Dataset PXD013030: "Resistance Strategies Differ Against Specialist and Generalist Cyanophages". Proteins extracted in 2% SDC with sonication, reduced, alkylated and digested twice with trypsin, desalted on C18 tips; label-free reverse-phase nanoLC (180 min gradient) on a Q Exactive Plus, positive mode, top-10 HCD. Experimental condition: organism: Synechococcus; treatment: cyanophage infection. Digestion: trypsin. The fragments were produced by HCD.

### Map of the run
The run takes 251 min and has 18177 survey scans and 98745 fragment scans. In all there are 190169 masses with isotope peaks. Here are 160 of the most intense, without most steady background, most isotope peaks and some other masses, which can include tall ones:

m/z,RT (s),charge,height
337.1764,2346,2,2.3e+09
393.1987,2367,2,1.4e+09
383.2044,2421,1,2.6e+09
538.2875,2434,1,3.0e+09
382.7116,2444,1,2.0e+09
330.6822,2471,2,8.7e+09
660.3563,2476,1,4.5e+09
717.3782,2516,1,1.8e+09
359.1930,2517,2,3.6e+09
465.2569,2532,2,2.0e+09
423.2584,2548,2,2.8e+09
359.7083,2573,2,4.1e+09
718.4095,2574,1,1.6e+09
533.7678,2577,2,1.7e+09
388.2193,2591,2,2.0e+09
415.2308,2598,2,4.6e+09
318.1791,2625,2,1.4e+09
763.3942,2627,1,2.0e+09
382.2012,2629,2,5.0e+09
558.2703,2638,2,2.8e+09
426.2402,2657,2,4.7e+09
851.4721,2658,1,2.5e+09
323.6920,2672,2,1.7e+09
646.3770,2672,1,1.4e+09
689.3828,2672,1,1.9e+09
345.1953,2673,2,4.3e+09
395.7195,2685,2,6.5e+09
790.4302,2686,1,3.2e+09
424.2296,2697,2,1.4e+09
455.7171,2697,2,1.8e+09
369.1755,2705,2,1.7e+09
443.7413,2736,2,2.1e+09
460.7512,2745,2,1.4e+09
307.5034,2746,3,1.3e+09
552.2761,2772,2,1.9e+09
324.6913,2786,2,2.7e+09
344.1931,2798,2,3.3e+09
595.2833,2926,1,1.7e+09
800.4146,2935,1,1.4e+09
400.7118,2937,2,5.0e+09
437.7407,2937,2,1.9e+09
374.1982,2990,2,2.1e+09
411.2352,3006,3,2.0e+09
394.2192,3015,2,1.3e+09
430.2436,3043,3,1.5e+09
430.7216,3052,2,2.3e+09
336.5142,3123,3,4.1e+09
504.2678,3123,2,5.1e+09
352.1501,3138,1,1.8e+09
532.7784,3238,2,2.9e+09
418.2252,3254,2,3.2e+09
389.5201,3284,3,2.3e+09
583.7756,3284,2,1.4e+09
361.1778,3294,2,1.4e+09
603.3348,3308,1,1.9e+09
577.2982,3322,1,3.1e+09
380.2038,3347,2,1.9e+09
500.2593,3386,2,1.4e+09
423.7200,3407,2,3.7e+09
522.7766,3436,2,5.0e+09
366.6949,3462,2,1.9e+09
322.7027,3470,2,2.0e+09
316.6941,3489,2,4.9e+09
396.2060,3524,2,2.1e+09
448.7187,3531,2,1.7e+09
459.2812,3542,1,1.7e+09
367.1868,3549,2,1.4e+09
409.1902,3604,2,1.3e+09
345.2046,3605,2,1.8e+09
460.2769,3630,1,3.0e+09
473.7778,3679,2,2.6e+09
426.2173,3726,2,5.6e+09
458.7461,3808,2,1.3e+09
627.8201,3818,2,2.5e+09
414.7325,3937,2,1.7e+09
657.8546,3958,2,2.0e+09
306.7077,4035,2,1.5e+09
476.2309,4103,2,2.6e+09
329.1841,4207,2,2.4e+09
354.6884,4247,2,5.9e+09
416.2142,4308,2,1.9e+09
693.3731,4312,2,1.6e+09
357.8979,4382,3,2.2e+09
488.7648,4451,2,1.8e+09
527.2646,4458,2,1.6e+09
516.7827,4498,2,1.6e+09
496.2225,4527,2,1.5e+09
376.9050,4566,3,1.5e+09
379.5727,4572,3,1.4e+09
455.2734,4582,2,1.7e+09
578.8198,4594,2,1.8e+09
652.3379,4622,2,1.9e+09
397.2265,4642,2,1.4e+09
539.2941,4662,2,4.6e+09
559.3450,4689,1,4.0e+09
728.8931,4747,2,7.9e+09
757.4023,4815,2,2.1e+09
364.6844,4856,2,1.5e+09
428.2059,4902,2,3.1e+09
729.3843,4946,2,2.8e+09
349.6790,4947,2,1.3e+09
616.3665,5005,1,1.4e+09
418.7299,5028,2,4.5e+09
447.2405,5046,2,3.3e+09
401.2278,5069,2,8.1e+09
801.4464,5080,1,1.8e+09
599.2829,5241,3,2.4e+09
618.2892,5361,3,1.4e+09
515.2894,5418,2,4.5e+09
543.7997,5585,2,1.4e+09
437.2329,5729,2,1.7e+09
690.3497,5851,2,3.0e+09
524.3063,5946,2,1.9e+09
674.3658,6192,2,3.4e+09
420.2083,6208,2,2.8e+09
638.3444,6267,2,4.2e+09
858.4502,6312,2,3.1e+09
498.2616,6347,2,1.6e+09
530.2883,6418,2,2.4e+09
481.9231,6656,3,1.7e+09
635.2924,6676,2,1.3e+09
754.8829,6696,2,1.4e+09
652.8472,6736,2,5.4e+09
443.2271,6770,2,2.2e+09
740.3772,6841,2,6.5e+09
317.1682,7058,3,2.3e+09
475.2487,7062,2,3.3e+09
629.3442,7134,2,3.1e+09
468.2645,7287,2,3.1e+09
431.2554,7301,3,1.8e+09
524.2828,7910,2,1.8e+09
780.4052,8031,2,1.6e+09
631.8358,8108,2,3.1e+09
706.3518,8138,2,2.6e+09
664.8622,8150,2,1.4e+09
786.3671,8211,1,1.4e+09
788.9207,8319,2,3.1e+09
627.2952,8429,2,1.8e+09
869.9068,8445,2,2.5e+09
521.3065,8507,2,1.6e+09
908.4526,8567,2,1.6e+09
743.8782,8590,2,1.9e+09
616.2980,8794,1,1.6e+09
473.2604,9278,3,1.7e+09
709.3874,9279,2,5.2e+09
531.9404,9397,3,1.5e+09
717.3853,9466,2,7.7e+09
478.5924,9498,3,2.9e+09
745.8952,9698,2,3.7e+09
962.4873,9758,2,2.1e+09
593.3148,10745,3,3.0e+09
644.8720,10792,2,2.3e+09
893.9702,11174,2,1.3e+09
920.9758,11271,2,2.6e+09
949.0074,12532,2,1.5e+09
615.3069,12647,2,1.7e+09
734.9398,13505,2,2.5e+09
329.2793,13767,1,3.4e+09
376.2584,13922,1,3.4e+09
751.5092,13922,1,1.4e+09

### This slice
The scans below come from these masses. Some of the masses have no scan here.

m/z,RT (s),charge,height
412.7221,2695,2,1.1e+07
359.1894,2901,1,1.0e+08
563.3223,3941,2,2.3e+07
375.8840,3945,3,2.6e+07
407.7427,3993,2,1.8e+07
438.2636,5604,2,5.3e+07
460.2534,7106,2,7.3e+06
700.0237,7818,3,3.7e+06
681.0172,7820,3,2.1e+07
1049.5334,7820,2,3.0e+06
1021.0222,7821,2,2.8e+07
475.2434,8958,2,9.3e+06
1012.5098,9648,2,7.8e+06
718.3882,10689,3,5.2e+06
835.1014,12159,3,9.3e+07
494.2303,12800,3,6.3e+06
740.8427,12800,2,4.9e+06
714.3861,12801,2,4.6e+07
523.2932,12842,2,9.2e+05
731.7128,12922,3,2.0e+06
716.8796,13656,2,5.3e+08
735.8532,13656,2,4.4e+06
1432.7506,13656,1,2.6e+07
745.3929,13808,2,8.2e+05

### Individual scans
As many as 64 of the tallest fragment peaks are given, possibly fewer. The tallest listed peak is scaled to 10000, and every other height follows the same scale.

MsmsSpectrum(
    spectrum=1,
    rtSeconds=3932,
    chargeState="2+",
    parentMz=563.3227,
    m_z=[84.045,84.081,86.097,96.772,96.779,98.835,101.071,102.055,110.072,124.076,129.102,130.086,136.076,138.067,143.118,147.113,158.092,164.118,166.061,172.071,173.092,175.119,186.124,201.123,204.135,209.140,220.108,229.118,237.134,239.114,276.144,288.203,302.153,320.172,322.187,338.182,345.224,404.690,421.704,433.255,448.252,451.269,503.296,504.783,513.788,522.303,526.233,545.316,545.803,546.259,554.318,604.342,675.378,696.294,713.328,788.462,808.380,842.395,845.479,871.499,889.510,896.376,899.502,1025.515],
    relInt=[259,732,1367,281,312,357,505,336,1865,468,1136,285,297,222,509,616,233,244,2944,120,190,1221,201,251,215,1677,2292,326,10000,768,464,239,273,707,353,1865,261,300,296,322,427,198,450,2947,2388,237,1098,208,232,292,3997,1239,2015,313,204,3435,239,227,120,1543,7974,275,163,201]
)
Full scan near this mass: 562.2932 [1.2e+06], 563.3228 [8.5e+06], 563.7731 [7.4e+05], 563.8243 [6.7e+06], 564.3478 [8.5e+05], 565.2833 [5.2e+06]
Peak labels: 86.10 -> immonium L/I; 110.07 -> immonium H; 158.09 -> y1-NH3; 173.09 -> AT internal; 175.12 -> y1; 209.14 -> a2; 237.13 -> b2; 239.11 -> HT internal; 288.20 -> y2; 320.17 -> b3-H2O; 338.18 -> b3; 345.22 -> y3; 433.26 -> b4-H2O; 451.27 -> b4; 503.30 -> y5; 504.78 -> y10-H2O^2; 513.79 -> y10^2; 522.30 -> b5; 554.32 -> precursor-H2O^2; 604.34 -> y6; 675.38 -> y7; 788.46 -> y8; 871.50 -> y9-H2O; 889.51 -> y9
Best candidate: VHTLATSAGIR
How sure: 99%

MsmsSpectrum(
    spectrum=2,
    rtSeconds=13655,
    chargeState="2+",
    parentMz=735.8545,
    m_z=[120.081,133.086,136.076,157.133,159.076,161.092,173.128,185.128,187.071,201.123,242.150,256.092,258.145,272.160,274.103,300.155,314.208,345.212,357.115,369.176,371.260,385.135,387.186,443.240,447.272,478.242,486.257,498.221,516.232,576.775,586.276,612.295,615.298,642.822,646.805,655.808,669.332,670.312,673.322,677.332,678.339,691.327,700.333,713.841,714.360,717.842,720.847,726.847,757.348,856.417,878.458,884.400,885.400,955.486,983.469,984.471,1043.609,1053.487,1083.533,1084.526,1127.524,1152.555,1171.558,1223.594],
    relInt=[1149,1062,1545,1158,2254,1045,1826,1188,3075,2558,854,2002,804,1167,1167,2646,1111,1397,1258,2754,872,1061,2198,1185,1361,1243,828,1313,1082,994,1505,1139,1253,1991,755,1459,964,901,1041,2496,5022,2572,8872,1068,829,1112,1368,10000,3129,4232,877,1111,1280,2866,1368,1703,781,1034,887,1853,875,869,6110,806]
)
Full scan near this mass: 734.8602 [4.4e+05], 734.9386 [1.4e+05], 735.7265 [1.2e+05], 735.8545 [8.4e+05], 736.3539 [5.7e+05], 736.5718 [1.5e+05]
Peak labels: -
Best candidate: not identified

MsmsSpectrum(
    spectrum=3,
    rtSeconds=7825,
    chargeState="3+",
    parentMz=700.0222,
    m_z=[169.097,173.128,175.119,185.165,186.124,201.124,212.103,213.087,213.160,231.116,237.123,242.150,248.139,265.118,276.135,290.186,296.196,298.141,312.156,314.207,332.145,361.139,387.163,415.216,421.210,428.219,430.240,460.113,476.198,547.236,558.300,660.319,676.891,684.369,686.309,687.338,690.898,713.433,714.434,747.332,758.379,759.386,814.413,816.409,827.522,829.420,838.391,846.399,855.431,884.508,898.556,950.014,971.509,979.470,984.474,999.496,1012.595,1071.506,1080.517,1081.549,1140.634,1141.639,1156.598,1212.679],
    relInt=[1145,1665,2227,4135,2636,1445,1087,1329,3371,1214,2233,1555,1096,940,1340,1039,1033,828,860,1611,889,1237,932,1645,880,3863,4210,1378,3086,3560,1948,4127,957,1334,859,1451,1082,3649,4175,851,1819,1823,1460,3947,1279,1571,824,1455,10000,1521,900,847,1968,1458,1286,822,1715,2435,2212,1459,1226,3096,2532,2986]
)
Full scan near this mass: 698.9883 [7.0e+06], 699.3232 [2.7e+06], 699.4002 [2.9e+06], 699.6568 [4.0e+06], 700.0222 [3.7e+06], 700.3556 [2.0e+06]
Peak labels: -
Best candidate: no peptide assigned

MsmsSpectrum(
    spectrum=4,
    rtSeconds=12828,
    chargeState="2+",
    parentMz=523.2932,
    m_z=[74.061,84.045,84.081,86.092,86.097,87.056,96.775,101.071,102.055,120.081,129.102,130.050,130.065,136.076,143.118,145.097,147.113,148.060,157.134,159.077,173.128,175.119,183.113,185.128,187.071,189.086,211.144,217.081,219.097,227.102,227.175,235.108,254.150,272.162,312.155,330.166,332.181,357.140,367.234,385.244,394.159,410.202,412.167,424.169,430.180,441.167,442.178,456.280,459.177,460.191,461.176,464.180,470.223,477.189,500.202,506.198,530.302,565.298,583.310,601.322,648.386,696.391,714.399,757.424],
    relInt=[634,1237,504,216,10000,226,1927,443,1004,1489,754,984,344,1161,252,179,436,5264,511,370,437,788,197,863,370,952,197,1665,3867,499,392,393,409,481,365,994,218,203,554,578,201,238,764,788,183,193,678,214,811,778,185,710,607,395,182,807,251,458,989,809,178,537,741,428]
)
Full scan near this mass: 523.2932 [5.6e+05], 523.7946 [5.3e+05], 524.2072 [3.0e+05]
Peak labels: 84.05 -> immonium E-H2O; 86.10 -> immonium L/I; 102.06 -> immonium E; 130.05 -> y1-H2O; 148.06 -> y1; 157.13 -> AL-CO internal; 159.08 -> SA internal; 185.13 -> AL internal; 189.09 -> a2; 217.08 -> b2; 219.10 -> y2; 227.18 -> LL internal; 254.15 -> LSA-H2O internal; 272.16 -> LSA internal; 312.16 -> b3-H2O; 330.17 -> b3; 332.18 -> y3; 385.24 -> LLSA internal; 583.31 -> b6-H2O; 601.32 -> b6; 696.39 -> b7-H2O; 714.40 -> b7
Best candidate: SELLSALLAE
How sure: 99%

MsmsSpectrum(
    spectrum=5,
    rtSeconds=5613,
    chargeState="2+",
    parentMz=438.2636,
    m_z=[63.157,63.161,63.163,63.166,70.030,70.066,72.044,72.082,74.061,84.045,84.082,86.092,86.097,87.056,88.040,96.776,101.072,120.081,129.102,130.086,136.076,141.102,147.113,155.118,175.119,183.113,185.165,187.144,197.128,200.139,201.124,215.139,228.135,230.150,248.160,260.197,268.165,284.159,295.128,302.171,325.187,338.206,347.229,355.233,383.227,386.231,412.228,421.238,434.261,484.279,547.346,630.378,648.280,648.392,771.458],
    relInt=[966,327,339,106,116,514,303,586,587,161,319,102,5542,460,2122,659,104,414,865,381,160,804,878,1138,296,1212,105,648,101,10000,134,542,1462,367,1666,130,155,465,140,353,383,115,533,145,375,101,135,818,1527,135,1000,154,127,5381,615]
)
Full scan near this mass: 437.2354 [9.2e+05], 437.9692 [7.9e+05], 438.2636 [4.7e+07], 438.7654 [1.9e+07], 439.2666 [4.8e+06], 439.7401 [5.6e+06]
Peak labels: 72.08 -> immonium V; 74.06 -> immonium T; 84.08 -> immonium K-NH3; 86.10 -> immonium L/I; 87.06 -> a1; 129.10 -> y1-H2O; 130.09 -> y1-NH3; 147.11 -> y1; 183.11 -> LS-H2O internal; 187.14 -> IT-CO internal; 197.13 -> IT-H2O internal; 200.14 -> a2; 201.12 -> LS internal; 215.14 -> IT internal; 228.14 -> b2; 230.15 -> y2-H2O; 248.16 -> y2; 284.16 -> TLS-H2O internal; 302.17 -> TLS internal; 347.23 -> y3; 434.26 -> y4; 547.35 -> y5; 630.38 -> y6-H2O; 648.39 -> y6
Best candidate: NITLSVTK
How sure: 99%

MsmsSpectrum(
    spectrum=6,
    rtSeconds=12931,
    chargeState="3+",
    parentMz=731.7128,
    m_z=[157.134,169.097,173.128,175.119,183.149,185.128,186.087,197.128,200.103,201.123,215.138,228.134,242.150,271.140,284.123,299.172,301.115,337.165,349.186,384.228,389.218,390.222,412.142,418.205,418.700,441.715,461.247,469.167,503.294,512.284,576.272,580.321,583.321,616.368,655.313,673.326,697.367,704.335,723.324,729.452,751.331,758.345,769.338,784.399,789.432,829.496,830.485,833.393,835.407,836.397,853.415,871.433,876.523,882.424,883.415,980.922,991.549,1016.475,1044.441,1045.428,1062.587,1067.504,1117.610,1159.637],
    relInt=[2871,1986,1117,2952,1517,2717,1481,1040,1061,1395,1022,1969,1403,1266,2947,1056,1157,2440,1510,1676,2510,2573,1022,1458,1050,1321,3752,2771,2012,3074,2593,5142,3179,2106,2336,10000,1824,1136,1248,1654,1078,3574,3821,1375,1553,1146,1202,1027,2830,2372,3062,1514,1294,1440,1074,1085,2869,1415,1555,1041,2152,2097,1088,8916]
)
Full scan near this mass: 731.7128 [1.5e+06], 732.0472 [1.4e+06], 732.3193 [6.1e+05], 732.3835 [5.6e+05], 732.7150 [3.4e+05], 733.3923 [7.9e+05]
Peak labels: 228.13 -> GGI internal; 271.14 -> b3; 284.12 -> PAD internal; 299.17 -> GIQ internal; 384.23 -> b4; 512.28 -> b5; 580.32 -> y10^2; 583.32 -> b6; 616.37 -> y5; 697.37 -> b7; 729.45 -> y6; 784.40 -> b8; 853.42 -> b9-H2O; 871.43 -> b9; 876.52 -> y7; 991.55 -> y8; 1016.48 -> b10-H2O; 1062.59 -> y9; 1159.64 -> y10
Best candidate: (cam)-VGGIQANSSYPADFLLENLK
How sure: 75%
Other possibilities: something else (prob. 25%)

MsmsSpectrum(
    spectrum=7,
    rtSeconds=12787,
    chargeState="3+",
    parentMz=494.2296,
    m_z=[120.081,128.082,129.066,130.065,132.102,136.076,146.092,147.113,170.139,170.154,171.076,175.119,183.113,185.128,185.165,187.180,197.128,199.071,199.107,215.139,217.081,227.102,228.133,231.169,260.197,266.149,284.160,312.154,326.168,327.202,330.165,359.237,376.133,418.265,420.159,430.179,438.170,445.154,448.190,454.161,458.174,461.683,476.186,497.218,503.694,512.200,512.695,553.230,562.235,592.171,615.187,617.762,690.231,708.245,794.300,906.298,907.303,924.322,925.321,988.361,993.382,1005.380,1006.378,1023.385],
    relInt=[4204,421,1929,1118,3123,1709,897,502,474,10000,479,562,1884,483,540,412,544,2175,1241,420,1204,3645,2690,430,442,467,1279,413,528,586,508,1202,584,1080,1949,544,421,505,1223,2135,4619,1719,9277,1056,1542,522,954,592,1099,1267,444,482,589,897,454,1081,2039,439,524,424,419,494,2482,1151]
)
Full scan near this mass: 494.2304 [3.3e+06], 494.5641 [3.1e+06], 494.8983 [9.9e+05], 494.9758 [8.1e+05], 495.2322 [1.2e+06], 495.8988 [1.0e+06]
Peak labels: 132.10 -> y1; 199.07 -> b2-H2O; 217.08 -> b2; 231.17 -> y2; 312.15 -> b3-H2O; 330.17 -> b3; 690.23 -> b6-H2O; 708.25 -> b6; 906.30 -> b8-H2O; 924.32 -> b8; 1005.38 -> b9-H2O; 1023.39 -> b9
Best candidate: ESIPEVSEVVQVL and an iron(III) ion in place of three protons (+52.911 Da), position not fixed by the fragments
How sure: 40%
Other possibilities: something else (prob. 60%)

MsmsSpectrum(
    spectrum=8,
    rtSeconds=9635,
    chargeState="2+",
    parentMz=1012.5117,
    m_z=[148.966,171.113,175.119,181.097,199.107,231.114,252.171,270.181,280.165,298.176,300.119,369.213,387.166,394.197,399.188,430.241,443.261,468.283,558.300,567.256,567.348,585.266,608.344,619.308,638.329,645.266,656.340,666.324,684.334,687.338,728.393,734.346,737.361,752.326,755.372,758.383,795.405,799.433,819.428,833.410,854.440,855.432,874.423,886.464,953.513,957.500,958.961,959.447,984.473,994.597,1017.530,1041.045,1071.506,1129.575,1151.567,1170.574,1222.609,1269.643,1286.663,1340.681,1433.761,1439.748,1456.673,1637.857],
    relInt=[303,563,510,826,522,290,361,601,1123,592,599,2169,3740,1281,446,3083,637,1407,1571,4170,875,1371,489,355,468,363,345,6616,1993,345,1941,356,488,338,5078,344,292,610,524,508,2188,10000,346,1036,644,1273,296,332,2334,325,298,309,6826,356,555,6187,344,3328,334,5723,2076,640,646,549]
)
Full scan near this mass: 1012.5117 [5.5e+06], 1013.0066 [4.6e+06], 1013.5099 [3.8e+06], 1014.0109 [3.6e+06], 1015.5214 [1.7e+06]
Peak labels: 171.11 -> VA internal; 175.12 -> y1; 181.10 -> PT-H2O internal; 199.11 -> PT internal; 231.11 -> a2; 270.18 -> VAV internal; 280.17 -> PTV-H2O internal; 298.18 -> PTV internal; 369.21 -> PTVA internal; 387.17 -> b3; 430.24 -> y4; 468.28 -> PTVAV internal; 558.30 -> y5; 567.26 -> b5-H2O; 567.35 -> PTVAVV internal; 585.27 -> b5; 656.34 -> a6; 666.32 -> b6-H2O; 684.33 -> b6; 687.34 -> y6; 737.36 -> b7-H2O; 755.37 -> b7; 758.38 -> y7; 819.43 -> y16^2; 854.44 -> b8; 855.43 -> y8; 953.51 -> b9; 984.47 -> y9; 1071.51 -> y10; 1151.57 -> b11-H2O; 1170.57 -> y11; 1269.64 -> y12; 1340.68 -> y13; 1439.75 -> y14; 1637.86 -> y16
Best candidate: (pyro)-QFQPTVAVVSEPAEQPASR
How sure: 99%

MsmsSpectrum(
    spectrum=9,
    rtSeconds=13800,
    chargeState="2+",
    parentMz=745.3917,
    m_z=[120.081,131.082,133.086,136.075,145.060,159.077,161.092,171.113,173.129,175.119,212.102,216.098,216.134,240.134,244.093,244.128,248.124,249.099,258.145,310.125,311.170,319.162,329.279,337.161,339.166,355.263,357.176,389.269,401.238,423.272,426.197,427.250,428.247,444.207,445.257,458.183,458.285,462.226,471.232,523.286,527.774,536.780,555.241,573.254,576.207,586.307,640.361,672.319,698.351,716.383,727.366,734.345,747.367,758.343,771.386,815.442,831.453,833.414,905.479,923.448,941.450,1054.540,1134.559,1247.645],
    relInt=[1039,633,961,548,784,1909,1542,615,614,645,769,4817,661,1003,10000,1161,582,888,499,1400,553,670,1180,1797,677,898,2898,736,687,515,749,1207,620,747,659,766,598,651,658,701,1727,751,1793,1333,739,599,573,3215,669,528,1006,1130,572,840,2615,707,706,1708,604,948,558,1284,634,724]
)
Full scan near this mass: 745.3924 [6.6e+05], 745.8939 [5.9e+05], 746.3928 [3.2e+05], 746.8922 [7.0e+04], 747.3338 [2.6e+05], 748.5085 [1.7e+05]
Peak labels: 131.08 -> AS-CO internal; 145.06 -> a1; 159.08 -> AS internal; 161.09 -> y2; 171.11 -> VA internal; 216.10 -> a2; 240.13 -> VAS-H2O internal; 244.09 -> b2; 248.12 -> y3; 258.15 -> VAS internal; 319.16 -> y4; 339.17 -> b3-H2O; 357.18 -> b3; 401.24 -> VSTL internal; 426.20 -> b4-H2O; 444.21 -> b4; 555.24 -> b5-H2O; 573.25 -> b5; 672.32 -> b6; 771.39 -> b7; 941.45 -> b9-H2O; 1054.54 -> b10-H2O
Best candidate: (cam)-DAISEVVSTLVASAA
How sure: 70%
Other possibilities: something else (prob. 30%)

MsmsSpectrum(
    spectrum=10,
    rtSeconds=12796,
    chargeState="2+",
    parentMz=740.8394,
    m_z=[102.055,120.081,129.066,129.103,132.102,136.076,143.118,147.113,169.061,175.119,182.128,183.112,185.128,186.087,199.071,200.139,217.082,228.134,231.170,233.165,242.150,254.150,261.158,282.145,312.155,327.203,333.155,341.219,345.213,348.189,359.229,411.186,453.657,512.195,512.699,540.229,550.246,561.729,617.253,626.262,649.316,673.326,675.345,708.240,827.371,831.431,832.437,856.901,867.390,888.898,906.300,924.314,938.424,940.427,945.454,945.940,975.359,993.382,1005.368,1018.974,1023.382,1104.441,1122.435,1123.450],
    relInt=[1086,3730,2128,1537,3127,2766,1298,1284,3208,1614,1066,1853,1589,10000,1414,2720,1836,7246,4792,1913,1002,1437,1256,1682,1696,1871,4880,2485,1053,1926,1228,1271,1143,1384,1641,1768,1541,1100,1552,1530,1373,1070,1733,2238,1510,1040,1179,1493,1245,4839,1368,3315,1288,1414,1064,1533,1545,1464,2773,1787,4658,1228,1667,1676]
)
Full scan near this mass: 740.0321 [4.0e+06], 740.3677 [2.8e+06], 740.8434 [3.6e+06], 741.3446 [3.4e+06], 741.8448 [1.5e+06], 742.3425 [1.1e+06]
Peak labels: 102.06 -> a1; 132.10 -> y1; 199.07 -> b2-H2O; 217.08 -> b2; 231.17 -> y2; 312.16 -> b3-H2O; 327.20 -> VVQ internal; 341.22 -> y3-H2O; 359.23 -> y3; 708.24 -> b6; 906.30 -> b8-H2O; 924.31 -> b8; 1005.37 -> b9-H2O; 1023.38 -> b9; 1104.44 -> b10-H2O
Best candidate: ESIPEVSEVVQVL + an iron(III) ion in place of three protons (+52.911 Da) (site open)
How sure: 90%

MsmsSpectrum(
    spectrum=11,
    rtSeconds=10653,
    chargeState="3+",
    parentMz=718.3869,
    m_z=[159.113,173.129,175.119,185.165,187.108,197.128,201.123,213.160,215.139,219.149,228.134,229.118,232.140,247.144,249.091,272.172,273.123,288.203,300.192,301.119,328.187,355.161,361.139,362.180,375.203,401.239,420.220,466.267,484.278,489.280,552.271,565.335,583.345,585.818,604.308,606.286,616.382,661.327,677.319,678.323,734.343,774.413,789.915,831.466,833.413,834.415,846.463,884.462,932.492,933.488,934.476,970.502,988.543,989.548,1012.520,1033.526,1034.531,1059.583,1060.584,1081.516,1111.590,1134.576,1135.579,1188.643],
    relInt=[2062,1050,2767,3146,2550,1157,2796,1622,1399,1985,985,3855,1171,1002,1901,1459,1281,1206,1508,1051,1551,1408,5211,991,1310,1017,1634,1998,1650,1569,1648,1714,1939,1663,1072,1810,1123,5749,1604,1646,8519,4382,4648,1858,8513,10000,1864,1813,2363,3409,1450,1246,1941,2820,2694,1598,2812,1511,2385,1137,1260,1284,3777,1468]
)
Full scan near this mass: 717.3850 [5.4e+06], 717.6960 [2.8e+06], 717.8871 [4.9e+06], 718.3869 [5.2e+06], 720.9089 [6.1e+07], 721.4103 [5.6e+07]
Peak labels: 175.12 -> y1; 185.17 -> a2; 213.16 -> b2; 288.20 -> y2; 789.92 -> y14^2; 846.46 -> y15^2; 884.46 -> y8; 970.50 -> y17^2; 1012.52 -> y9; 1111.59 -> y10
Best candidate: VITM(ox)LPEQLVQSSGDHLLR picked at isotope +1
How sure: 90%

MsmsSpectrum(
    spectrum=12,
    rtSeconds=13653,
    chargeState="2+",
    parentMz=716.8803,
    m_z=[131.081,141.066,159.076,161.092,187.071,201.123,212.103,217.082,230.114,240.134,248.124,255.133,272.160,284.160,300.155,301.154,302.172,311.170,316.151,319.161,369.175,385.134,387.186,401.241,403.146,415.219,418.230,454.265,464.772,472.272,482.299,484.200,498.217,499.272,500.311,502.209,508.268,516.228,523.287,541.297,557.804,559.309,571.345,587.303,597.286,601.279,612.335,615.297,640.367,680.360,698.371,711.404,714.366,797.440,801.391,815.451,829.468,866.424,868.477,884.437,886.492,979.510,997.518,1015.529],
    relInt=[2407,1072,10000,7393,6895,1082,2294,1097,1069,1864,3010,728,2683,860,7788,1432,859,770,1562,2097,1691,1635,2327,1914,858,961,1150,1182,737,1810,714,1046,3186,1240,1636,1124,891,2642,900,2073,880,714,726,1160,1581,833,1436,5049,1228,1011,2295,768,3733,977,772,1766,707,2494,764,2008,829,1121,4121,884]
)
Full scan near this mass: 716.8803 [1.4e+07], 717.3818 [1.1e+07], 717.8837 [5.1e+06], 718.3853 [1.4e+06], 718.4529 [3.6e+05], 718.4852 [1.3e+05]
Peak labels: 159.08 -> a2; 161.09 -> y2; 187.07 -> b2; 201.12 -> IS internal; 217.08 -> SE internal; 230.11 -> y3-H2O; 248.12 -> y3; 272.16 -> a3; 284.16 -> STL-H2O internal; 300.16 -> b3; 301.15 -> y4-H2O; 302.17 -> STL internal; 316.15 -> SEV internal; 319.16 -> y4; 369.18 -> b4-H2O; 387.19 -> b4; 401.24 -> VSTL internal; 415.22 -> SEVV internal; 418.23 -> y5; 498.22 -> b5-H2O; 516.23 -> b5; 587.30 -> a6; 597.29 -> b6-H2O; 615.30 -> b6; 714.37 -> b7; 801.39 -> b8; 884.44 -> b9-H2O; 997.52 -> b10-H2O; 1015.53 -> b10
Best candidate: DAISEVVSTLVASAA
How sure: 99%

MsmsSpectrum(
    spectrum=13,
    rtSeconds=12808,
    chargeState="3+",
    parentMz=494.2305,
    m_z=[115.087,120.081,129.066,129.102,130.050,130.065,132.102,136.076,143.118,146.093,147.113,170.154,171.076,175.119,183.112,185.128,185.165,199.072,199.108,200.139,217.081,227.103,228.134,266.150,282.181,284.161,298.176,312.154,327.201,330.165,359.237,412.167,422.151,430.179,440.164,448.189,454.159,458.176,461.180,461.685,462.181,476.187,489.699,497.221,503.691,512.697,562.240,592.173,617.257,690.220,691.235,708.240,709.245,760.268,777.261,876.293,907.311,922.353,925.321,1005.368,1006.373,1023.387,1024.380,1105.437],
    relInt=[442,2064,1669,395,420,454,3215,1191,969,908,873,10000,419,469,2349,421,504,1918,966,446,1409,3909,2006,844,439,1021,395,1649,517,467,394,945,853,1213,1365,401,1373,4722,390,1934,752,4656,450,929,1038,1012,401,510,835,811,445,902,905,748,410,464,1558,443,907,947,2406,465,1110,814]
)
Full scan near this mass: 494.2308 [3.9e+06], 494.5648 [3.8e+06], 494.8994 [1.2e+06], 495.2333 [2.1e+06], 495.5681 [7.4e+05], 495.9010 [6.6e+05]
Peak labels: 132.10 -> y1; 199.07 -> b2-H2O; 217.08 -> b2; 312.15 -> b3-H2O; 330.17 -> b3; 708.24 -> b6; 777.26 -> b7-H2O; 1005.37 -> b9-H2O; 1023.39 -> b9
Best candidate: ESIPEVSEVVQVL, carrying an iron(III) ion in place of three protons (+52.911 Da) at an undetermined site
How sure: 40%
Other possibilities: something else (prob. 60%)

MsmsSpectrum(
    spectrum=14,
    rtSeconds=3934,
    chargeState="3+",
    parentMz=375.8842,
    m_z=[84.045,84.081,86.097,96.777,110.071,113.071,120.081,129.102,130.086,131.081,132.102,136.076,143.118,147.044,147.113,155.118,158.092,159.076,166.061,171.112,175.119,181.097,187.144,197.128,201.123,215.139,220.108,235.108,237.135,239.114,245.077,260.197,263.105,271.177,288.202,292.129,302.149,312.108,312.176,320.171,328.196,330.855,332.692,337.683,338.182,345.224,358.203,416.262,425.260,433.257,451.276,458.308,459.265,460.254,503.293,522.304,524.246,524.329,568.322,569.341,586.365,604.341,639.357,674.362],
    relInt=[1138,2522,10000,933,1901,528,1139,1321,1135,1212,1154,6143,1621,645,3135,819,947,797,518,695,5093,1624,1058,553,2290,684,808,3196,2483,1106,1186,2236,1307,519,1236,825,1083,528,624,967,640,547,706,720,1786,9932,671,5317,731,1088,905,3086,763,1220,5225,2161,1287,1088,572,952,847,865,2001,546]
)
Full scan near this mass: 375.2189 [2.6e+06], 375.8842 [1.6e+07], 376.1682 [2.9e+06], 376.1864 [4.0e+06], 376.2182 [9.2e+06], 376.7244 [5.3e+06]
The same neutral mass as scan 1, in a different charge state and at about the same time. Shared peaks include scan 1's b2, b3, b5, y1, y2, y3, y5 and y6.
Peak labels: 86.10 -> immonium L/I; 110.07 -> immonium H; 131.08 -> SA-CO internal; 143.12 -> GI-CO internal; 158.09 -> y1-NH3; 159.08 -> SA internal; 171.11 -> GI internal; 175.12 -> y1; 187.14 -> TL-CO internal; 197.13 -> TL-H2O internal; 215.14 -> TL internal; 237.14 -> b2; 239.11 -> HT internal; 271.18 -> y2-NH3; 288.20 -> y2; 312.18 -> b6^2; 320.17 -> b3-H2O; 328.20 -> y3-NH3; 338.18 -> b3; 345.22 -> y3; 416.26 -> y4; 433.26 -> b4-H2O; 503.29 -> y5; 522.30 -> b5; 604.34 -> y6
Best candidate: VHTLATSAGIR
How sure: 99%

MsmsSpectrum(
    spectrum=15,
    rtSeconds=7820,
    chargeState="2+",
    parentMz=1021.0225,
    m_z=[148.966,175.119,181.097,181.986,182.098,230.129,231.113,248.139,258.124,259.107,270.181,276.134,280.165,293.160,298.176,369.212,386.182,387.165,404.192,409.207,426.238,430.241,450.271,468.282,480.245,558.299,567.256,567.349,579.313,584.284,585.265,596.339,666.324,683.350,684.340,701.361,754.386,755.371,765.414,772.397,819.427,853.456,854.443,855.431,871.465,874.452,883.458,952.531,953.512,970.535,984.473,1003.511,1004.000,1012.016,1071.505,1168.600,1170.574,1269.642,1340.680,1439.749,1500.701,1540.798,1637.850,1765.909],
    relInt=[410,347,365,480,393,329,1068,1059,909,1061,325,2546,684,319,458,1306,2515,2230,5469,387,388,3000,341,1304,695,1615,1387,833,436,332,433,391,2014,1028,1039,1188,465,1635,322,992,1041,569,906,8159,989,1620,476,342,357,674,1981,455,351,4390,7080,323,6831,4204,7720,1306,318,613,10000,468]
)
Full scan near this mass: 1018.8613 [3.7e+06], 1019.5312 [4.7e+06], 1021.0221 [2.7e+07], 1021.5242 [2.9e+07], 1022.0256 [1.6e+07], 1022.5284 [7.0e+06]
Relative to scan 8, the neutral mass is about 17.02 Da heavier. Recurring here: scan 8's y9, y10, y11, y12, y13, y14, y16 and y16^2. Shifted by that mass: that scan's b3 to 404.19, b6 to 701.36, b7 to 772.40, b8 to 871.47, b9 to 970.54.
Peak labels: 175.12 -> y1; 248.14 -> a2; 258.12 -> b2-H2O; 259.11 -> b2-NH3; 270.18 -> VAV internal; 276.13 -> b2; 280.17 -> PTV-H2O internal; 298.18 -> PTV internal; 369.21 -> PTVA internal; 386.18 -> b3-H2O; 387.17 -> b3-NH3; 404.19 -> b3; 430.24 -> y4; 468.28 -> PTVAV internal; 558.30 -> y5; 567.35 -> PTVAVV internal; 584.28 -> b5-H2O; 585.27 -> b5-NH3; 683.35 -> b6-H2O; 684.34 -> b6-NH3; 701.36 -> b6; 754.39 -> b7-H2O; 755.37 -> b7-NH3; 772.40 -> b7; 819.43 -> y16^2; 853.46 -> b8-H2O; 854.44 -> b8-NH3; 855.43 -> y8; 871.47 -> b8; 874.45 -> y17-H2O^2; 883.46 -> y17^2; 952.53 -> b9-H2O; 953.51 -> b9-NH3; 970.54 -> b9; 984.47 -> y9; 1012.02 -> precursor-H2O^2; 1071.51 -> y10; 1168.60 -> b11-H2O; 1170.57 -> y11; 1269.64 -> y12; 1340.68 -> y13; 1439.75 -> y14; 1540.80 -> y15; 1637.85 -> y16; 1765.91 -> y17
Best candidate: QFQPTVAVVSEPAEQPASR
How sure: 99%

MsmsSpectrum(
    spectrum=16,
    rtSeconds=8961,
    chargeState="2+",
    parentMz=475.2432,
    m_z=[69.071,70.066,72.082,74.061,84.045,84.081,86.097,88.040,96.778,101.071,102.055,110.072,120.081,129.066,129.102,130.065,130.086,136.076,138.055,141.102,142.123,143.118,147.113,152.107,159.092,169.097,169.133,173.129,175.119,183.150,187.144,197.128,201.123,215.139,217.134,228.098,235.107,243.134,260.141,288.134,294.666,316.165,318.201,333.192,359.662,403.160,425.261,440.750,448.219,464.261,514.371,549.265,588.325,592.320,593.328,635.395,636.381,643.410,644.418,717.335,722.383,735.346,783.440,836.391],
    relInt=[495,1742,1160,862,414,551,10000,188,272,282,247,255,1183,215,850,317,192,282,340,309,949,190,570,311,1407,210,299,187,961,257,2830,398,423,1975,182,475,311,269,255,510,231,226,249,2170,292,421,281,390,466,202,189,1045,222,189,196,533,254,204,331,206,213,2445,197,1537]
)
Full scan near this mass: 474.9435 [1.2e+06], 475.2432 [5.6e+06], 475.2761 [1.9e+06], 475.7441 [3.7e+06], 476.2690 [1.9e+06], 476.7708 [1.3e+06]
Peak labels: 74.06 -> immonium T; 84.08 -> immonium K-NH3; 86.10 -> immonium L/I; 88.04 -> immonium D; 129.10 -> y1-H2O; 130.09 -> y1-NH3; 147.11 -> y1; 159.09 -> immonium W; 187.14 -> a2; 197.13 -> b2-H2O; 215.14 -> b2; 260.14 -> TW-CO internal; 288.13 -> TW internal; 316.17 -> y2-NH3; 333.19 -> y2; 359.66 -> y5-NH3^2; 403.16 -> WTD internal; 448.22 -> y3; 549.27 -> y4; 717.34 -> y5-H2O; 735.35 -> y5; 836.39 -> y6
Best candidate: ITWTDWK
How sure: 99%

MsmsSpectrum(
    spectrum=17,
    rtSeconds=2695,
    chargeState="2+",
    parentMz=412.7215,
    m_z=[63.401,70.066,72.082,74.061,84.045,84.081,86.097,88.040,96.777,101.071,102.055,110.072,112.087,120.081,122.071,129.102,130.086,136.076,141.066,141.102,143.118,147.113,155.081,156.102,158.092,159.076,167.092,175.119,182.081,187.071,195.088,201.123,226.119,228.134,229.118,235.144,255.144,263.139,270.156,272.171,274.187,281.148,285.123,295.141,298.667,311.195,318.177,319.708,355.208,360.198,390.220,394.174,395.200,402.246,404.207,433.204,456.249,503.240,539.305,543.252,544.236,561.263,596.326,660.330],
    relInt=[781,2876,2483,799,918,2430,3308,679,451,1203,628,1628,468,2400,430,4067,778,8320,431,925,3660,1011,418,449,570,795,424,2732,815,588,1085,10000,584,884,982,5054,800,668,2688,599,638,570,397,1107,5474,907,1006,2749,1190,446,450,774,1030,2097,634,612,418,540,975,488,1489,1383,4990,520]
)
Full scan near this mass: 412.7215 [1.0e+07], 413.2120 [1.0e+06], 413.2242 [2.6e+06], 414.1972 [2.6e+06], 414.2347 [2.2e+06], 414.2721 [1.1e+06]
Peak labels: 72.08 -> immonium V; 84.05 -> immonium Q-NH3; 86.10 -> immonium L/I; 88.04 -> a1; 101.07 -> immonium Q; 110.07 -> immonium H; 112.09 -> immonium R-NH3; 158.09 -> y1-NH3; 167.09 -> GH-CO internal; 175.12 -> y1; 195.09 -> GH internal; 201.12 -> a2; 228.13 -> QV internal; 229.12 -> b2; 270.16 -> y4^2; 274.19 -> y2; 298.67 -> y5^2; 355.21 -> y6^2; 402.25 -> y3; 404.21 -> precursor-NH3^2; 539.31 -> y4; 596.33 -> y5
Best candidate: DIGHQVR
How sure: 99%

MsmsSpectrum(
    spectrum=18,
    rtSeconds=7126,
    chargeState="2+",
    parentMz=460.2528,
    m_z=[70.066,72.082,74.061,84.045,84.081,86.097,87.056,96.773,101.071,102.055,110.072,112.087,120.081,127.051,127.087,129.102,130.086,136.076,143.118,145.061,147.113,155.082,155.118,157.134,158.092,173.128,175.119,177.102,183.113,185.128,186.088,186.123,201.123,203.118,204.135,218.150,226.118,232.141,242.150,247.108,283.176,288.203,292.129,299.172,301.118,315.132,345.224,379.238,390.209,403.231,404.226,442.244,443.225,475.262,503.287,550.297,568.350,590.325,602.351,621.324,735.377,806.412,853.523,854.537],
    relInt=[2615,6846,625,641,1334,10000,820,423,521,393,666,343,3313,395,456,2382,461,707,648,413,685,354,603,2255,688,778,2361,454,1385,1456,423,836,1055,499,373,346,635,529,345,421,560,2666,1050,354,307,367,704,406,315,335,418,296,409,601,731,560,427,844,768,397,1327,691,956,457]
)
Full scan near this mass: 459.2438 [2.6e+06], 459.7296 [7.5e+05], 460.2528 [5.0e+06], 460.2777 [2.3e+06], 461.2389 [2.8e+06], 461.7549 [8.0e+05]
Peak labels: 86.10 -> immonium L/I; 87.06 -> immonium N; 112.09 -> immonium R-NH3; 120.08 -> immonium F; 157.13 -> a2; 158.09 -> y1-NH3; 175.12 -> y1; 185.13 -> b2; 288.20 -> y2; 299.17 -> b3; 403.23 -> y3; 550.30 -> y4; 735.38 -> y6; 806.41 -> y7
Best candidate: LANAFDLR
How sure: 99%

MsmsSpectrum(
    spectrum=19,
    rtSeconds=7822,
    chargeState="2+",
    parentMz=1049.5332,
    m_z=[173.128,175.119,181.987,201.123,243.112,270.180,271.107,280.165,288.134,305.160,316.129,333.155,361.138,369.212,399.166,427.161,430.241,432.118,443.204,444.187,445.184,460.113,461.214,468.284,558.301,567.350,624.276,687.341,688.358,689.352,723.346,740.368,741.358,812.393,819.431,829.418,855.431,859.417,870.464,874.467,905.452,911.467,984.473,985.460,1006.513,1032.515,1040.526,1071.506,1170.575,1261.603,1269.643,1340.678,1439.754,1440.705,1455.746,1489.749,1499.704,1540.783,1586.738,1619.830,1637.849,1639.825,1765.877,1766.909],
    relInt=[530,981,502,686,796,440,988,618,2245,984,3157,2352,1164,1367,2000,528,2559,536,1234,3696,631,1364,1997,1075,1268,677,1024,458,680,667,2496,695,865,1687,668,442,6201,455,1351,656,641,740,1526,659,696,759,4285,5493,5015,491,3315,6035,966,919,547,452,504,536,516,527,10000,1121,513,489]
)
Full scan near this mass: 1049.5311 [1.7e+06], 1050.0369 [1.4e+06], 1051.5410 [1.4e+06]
Peak labels: 173.13 -> TV-CO internal; 175.12 -> y1; 201.12 -> TV internal; 270.18 -> VAV internal; 305.16 -> a2; 316.13 -> b2-NH3; 333.16 -> b2; 369.21 -> PTVA internal; 430.24 -> y4; 443.20 -> b3-H2O; 444.19 -> b3-NH3; 461.21 -> b3; 468.28 -> PTVAV internal; 558.30 -> y5; 567.35 -> PTVAVV internal; 687.34 -> y6; 740.37 -> b6-H2O; 741.36 -> b6-NH3; 812.39 -> b7-NH3; 819.43 -> y16^2; 829.42 -> b7; 855.43 -> y8; 911.47 -> b8-NH3; 984.47 -> y9; 1040.53 -> precursor-H2O^2; 1071.51 -> y10; 1170.58 -> y11; 1269.64 -> y12; 1340.68 -> b12; 1439.75 -> y14; 1619.83 -> y16-H2O; 1637.85 -> y16; 1765.88 -> b16
Best candidate: (cam)-QFQPTVAVVSEPAEQPASR
How sure: 40%
Other possibilities: something else (prob. 60%)

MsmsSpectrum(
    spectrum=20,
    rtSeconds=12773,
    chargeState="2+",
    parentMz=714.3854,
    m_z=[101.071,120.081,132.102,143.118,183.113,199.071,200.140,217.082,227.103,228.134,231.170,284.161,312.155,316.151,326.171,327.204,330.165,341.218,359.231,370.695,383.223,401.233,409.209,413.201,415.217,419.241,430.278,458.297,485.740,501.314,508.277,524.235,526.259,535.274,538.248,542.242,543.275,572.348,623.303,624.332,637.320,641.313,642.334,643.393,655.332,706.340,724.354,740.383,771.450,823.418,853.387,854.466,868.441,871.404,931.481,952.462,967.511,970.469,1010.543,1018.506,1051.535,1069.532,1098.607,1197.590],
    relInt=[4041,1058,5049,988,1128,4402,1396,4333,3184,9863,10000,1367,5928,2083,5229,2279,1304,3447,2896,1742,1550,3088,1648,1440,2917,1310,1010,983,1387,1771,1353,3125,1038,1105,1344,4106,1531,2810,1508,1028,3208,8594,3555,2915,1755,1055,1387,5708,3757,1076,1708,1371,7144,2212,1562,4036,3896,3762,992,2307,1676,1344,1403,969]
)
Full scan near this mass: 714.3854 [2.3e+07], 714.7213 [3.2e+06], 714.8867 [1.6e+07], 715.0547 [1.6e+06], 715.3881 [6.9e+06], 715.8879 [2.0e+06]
Against scan 10, this peptide measures about 52.91 Da lighter. Shared peaks include scan 10's b2, y1, y2 and y3. Moved by the same mass: scan 10's b6 to 655.33, b8 to 871.40, b9 to 970.47.
Peak labels: 101.07 -> immonium Q; 132.10 -> y1; 199.07 -> b2-H2O; 217.08 -> b2; 231.17 -> y2; 312.16 -> b3-H2O; 316.15 -> EVS internal; 326.17 -> PEV internal; 327.20 -> VVQ internal; 330.17 -> b3; 341.22 -> y3-H2O; 359.23 -> y3; 409.21 -> b4-H2O; 413.20 -> PEVS internal; 415.22 -> VSEV internal; 458.30 -> y4; 538.25 -> b5-H2O; 542.24 -> PEVSE internal; 637.32 -> b6-H2O; 641.31 -> PEVSEV internal; 655.33 -> b6; 724.35 -> b7-H2O; 853.39 -> b8-H2O; 871.40 -> b8; 952.46 -> b9-H2O; 970.47 -> b9; 1051.54 -> b10-H2O; 1069.53 -> b10; 1098.61 -> y10; 1197.59 -> b11
Best candidate: ESIPEVSEVVQVL
How sure: 99%
Another precursor seems to contribute: LAQEEGLLVGISC(cam)GAAAAAAIR, 3+, precursor 714.38. Ions: 430.28 -> y4; 501.31 -> y5; 572.35 -> y6; 643.39 -> y7; 771.45 -> y9; 854.47 -> b8; 931.48 -> y10; 1018.51 -> y11

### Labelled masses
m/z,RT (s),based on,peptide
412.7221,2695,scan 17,DIGHQVR
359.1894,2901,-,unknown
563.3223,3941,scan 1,VHTLATSAGIR
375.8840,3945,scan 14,VHTLATSAGIR
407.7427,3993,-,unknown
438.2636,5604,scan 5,NITLSVTK
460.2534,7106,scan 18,LANAFDLR
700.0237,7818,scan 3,unknown
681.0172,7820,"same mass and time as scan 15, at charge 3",QFQPTVAVVSEPAEQPASR
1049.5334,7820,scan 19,(cam)-QFQPTVAVVSEPAEQPASR (only a guess)
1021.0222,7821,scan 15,QFQPTVAVVSEPAEQPASR
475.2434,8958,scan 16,ITWTDWK
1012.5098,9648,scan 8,(pyro)-QFQPTVAVVSEPAEQPASR
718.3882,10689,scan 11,VITM(ox)LPEQLVQSSGDHLLR picked at isotope +1
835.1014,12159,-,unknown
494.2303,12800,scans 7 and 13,ESIPEVSEVVQVL with an iron(III) ion in place of three protons (+52.911 Da); the site is not settled (only a guess)
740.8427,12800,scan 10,ESIPEVSEVVQVL with an iron(III) ion in place of three protons (+52.911 Da); the site is not settled
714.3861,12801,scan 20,ESIPEVSEVVQVL
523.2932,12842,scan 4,SELLSALLAE
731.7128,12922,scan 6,(cam)-VGGIQANSSYPADFLLENLK (uncertain)
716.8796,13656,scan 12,DAISEVVSTLVASAA
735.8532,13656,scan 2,unknown
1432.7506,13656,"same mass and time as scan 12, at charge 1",DAISEVVSTLVASAA
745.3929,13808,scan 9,(cam)-DAISEVVSTLVASAA (uncertain)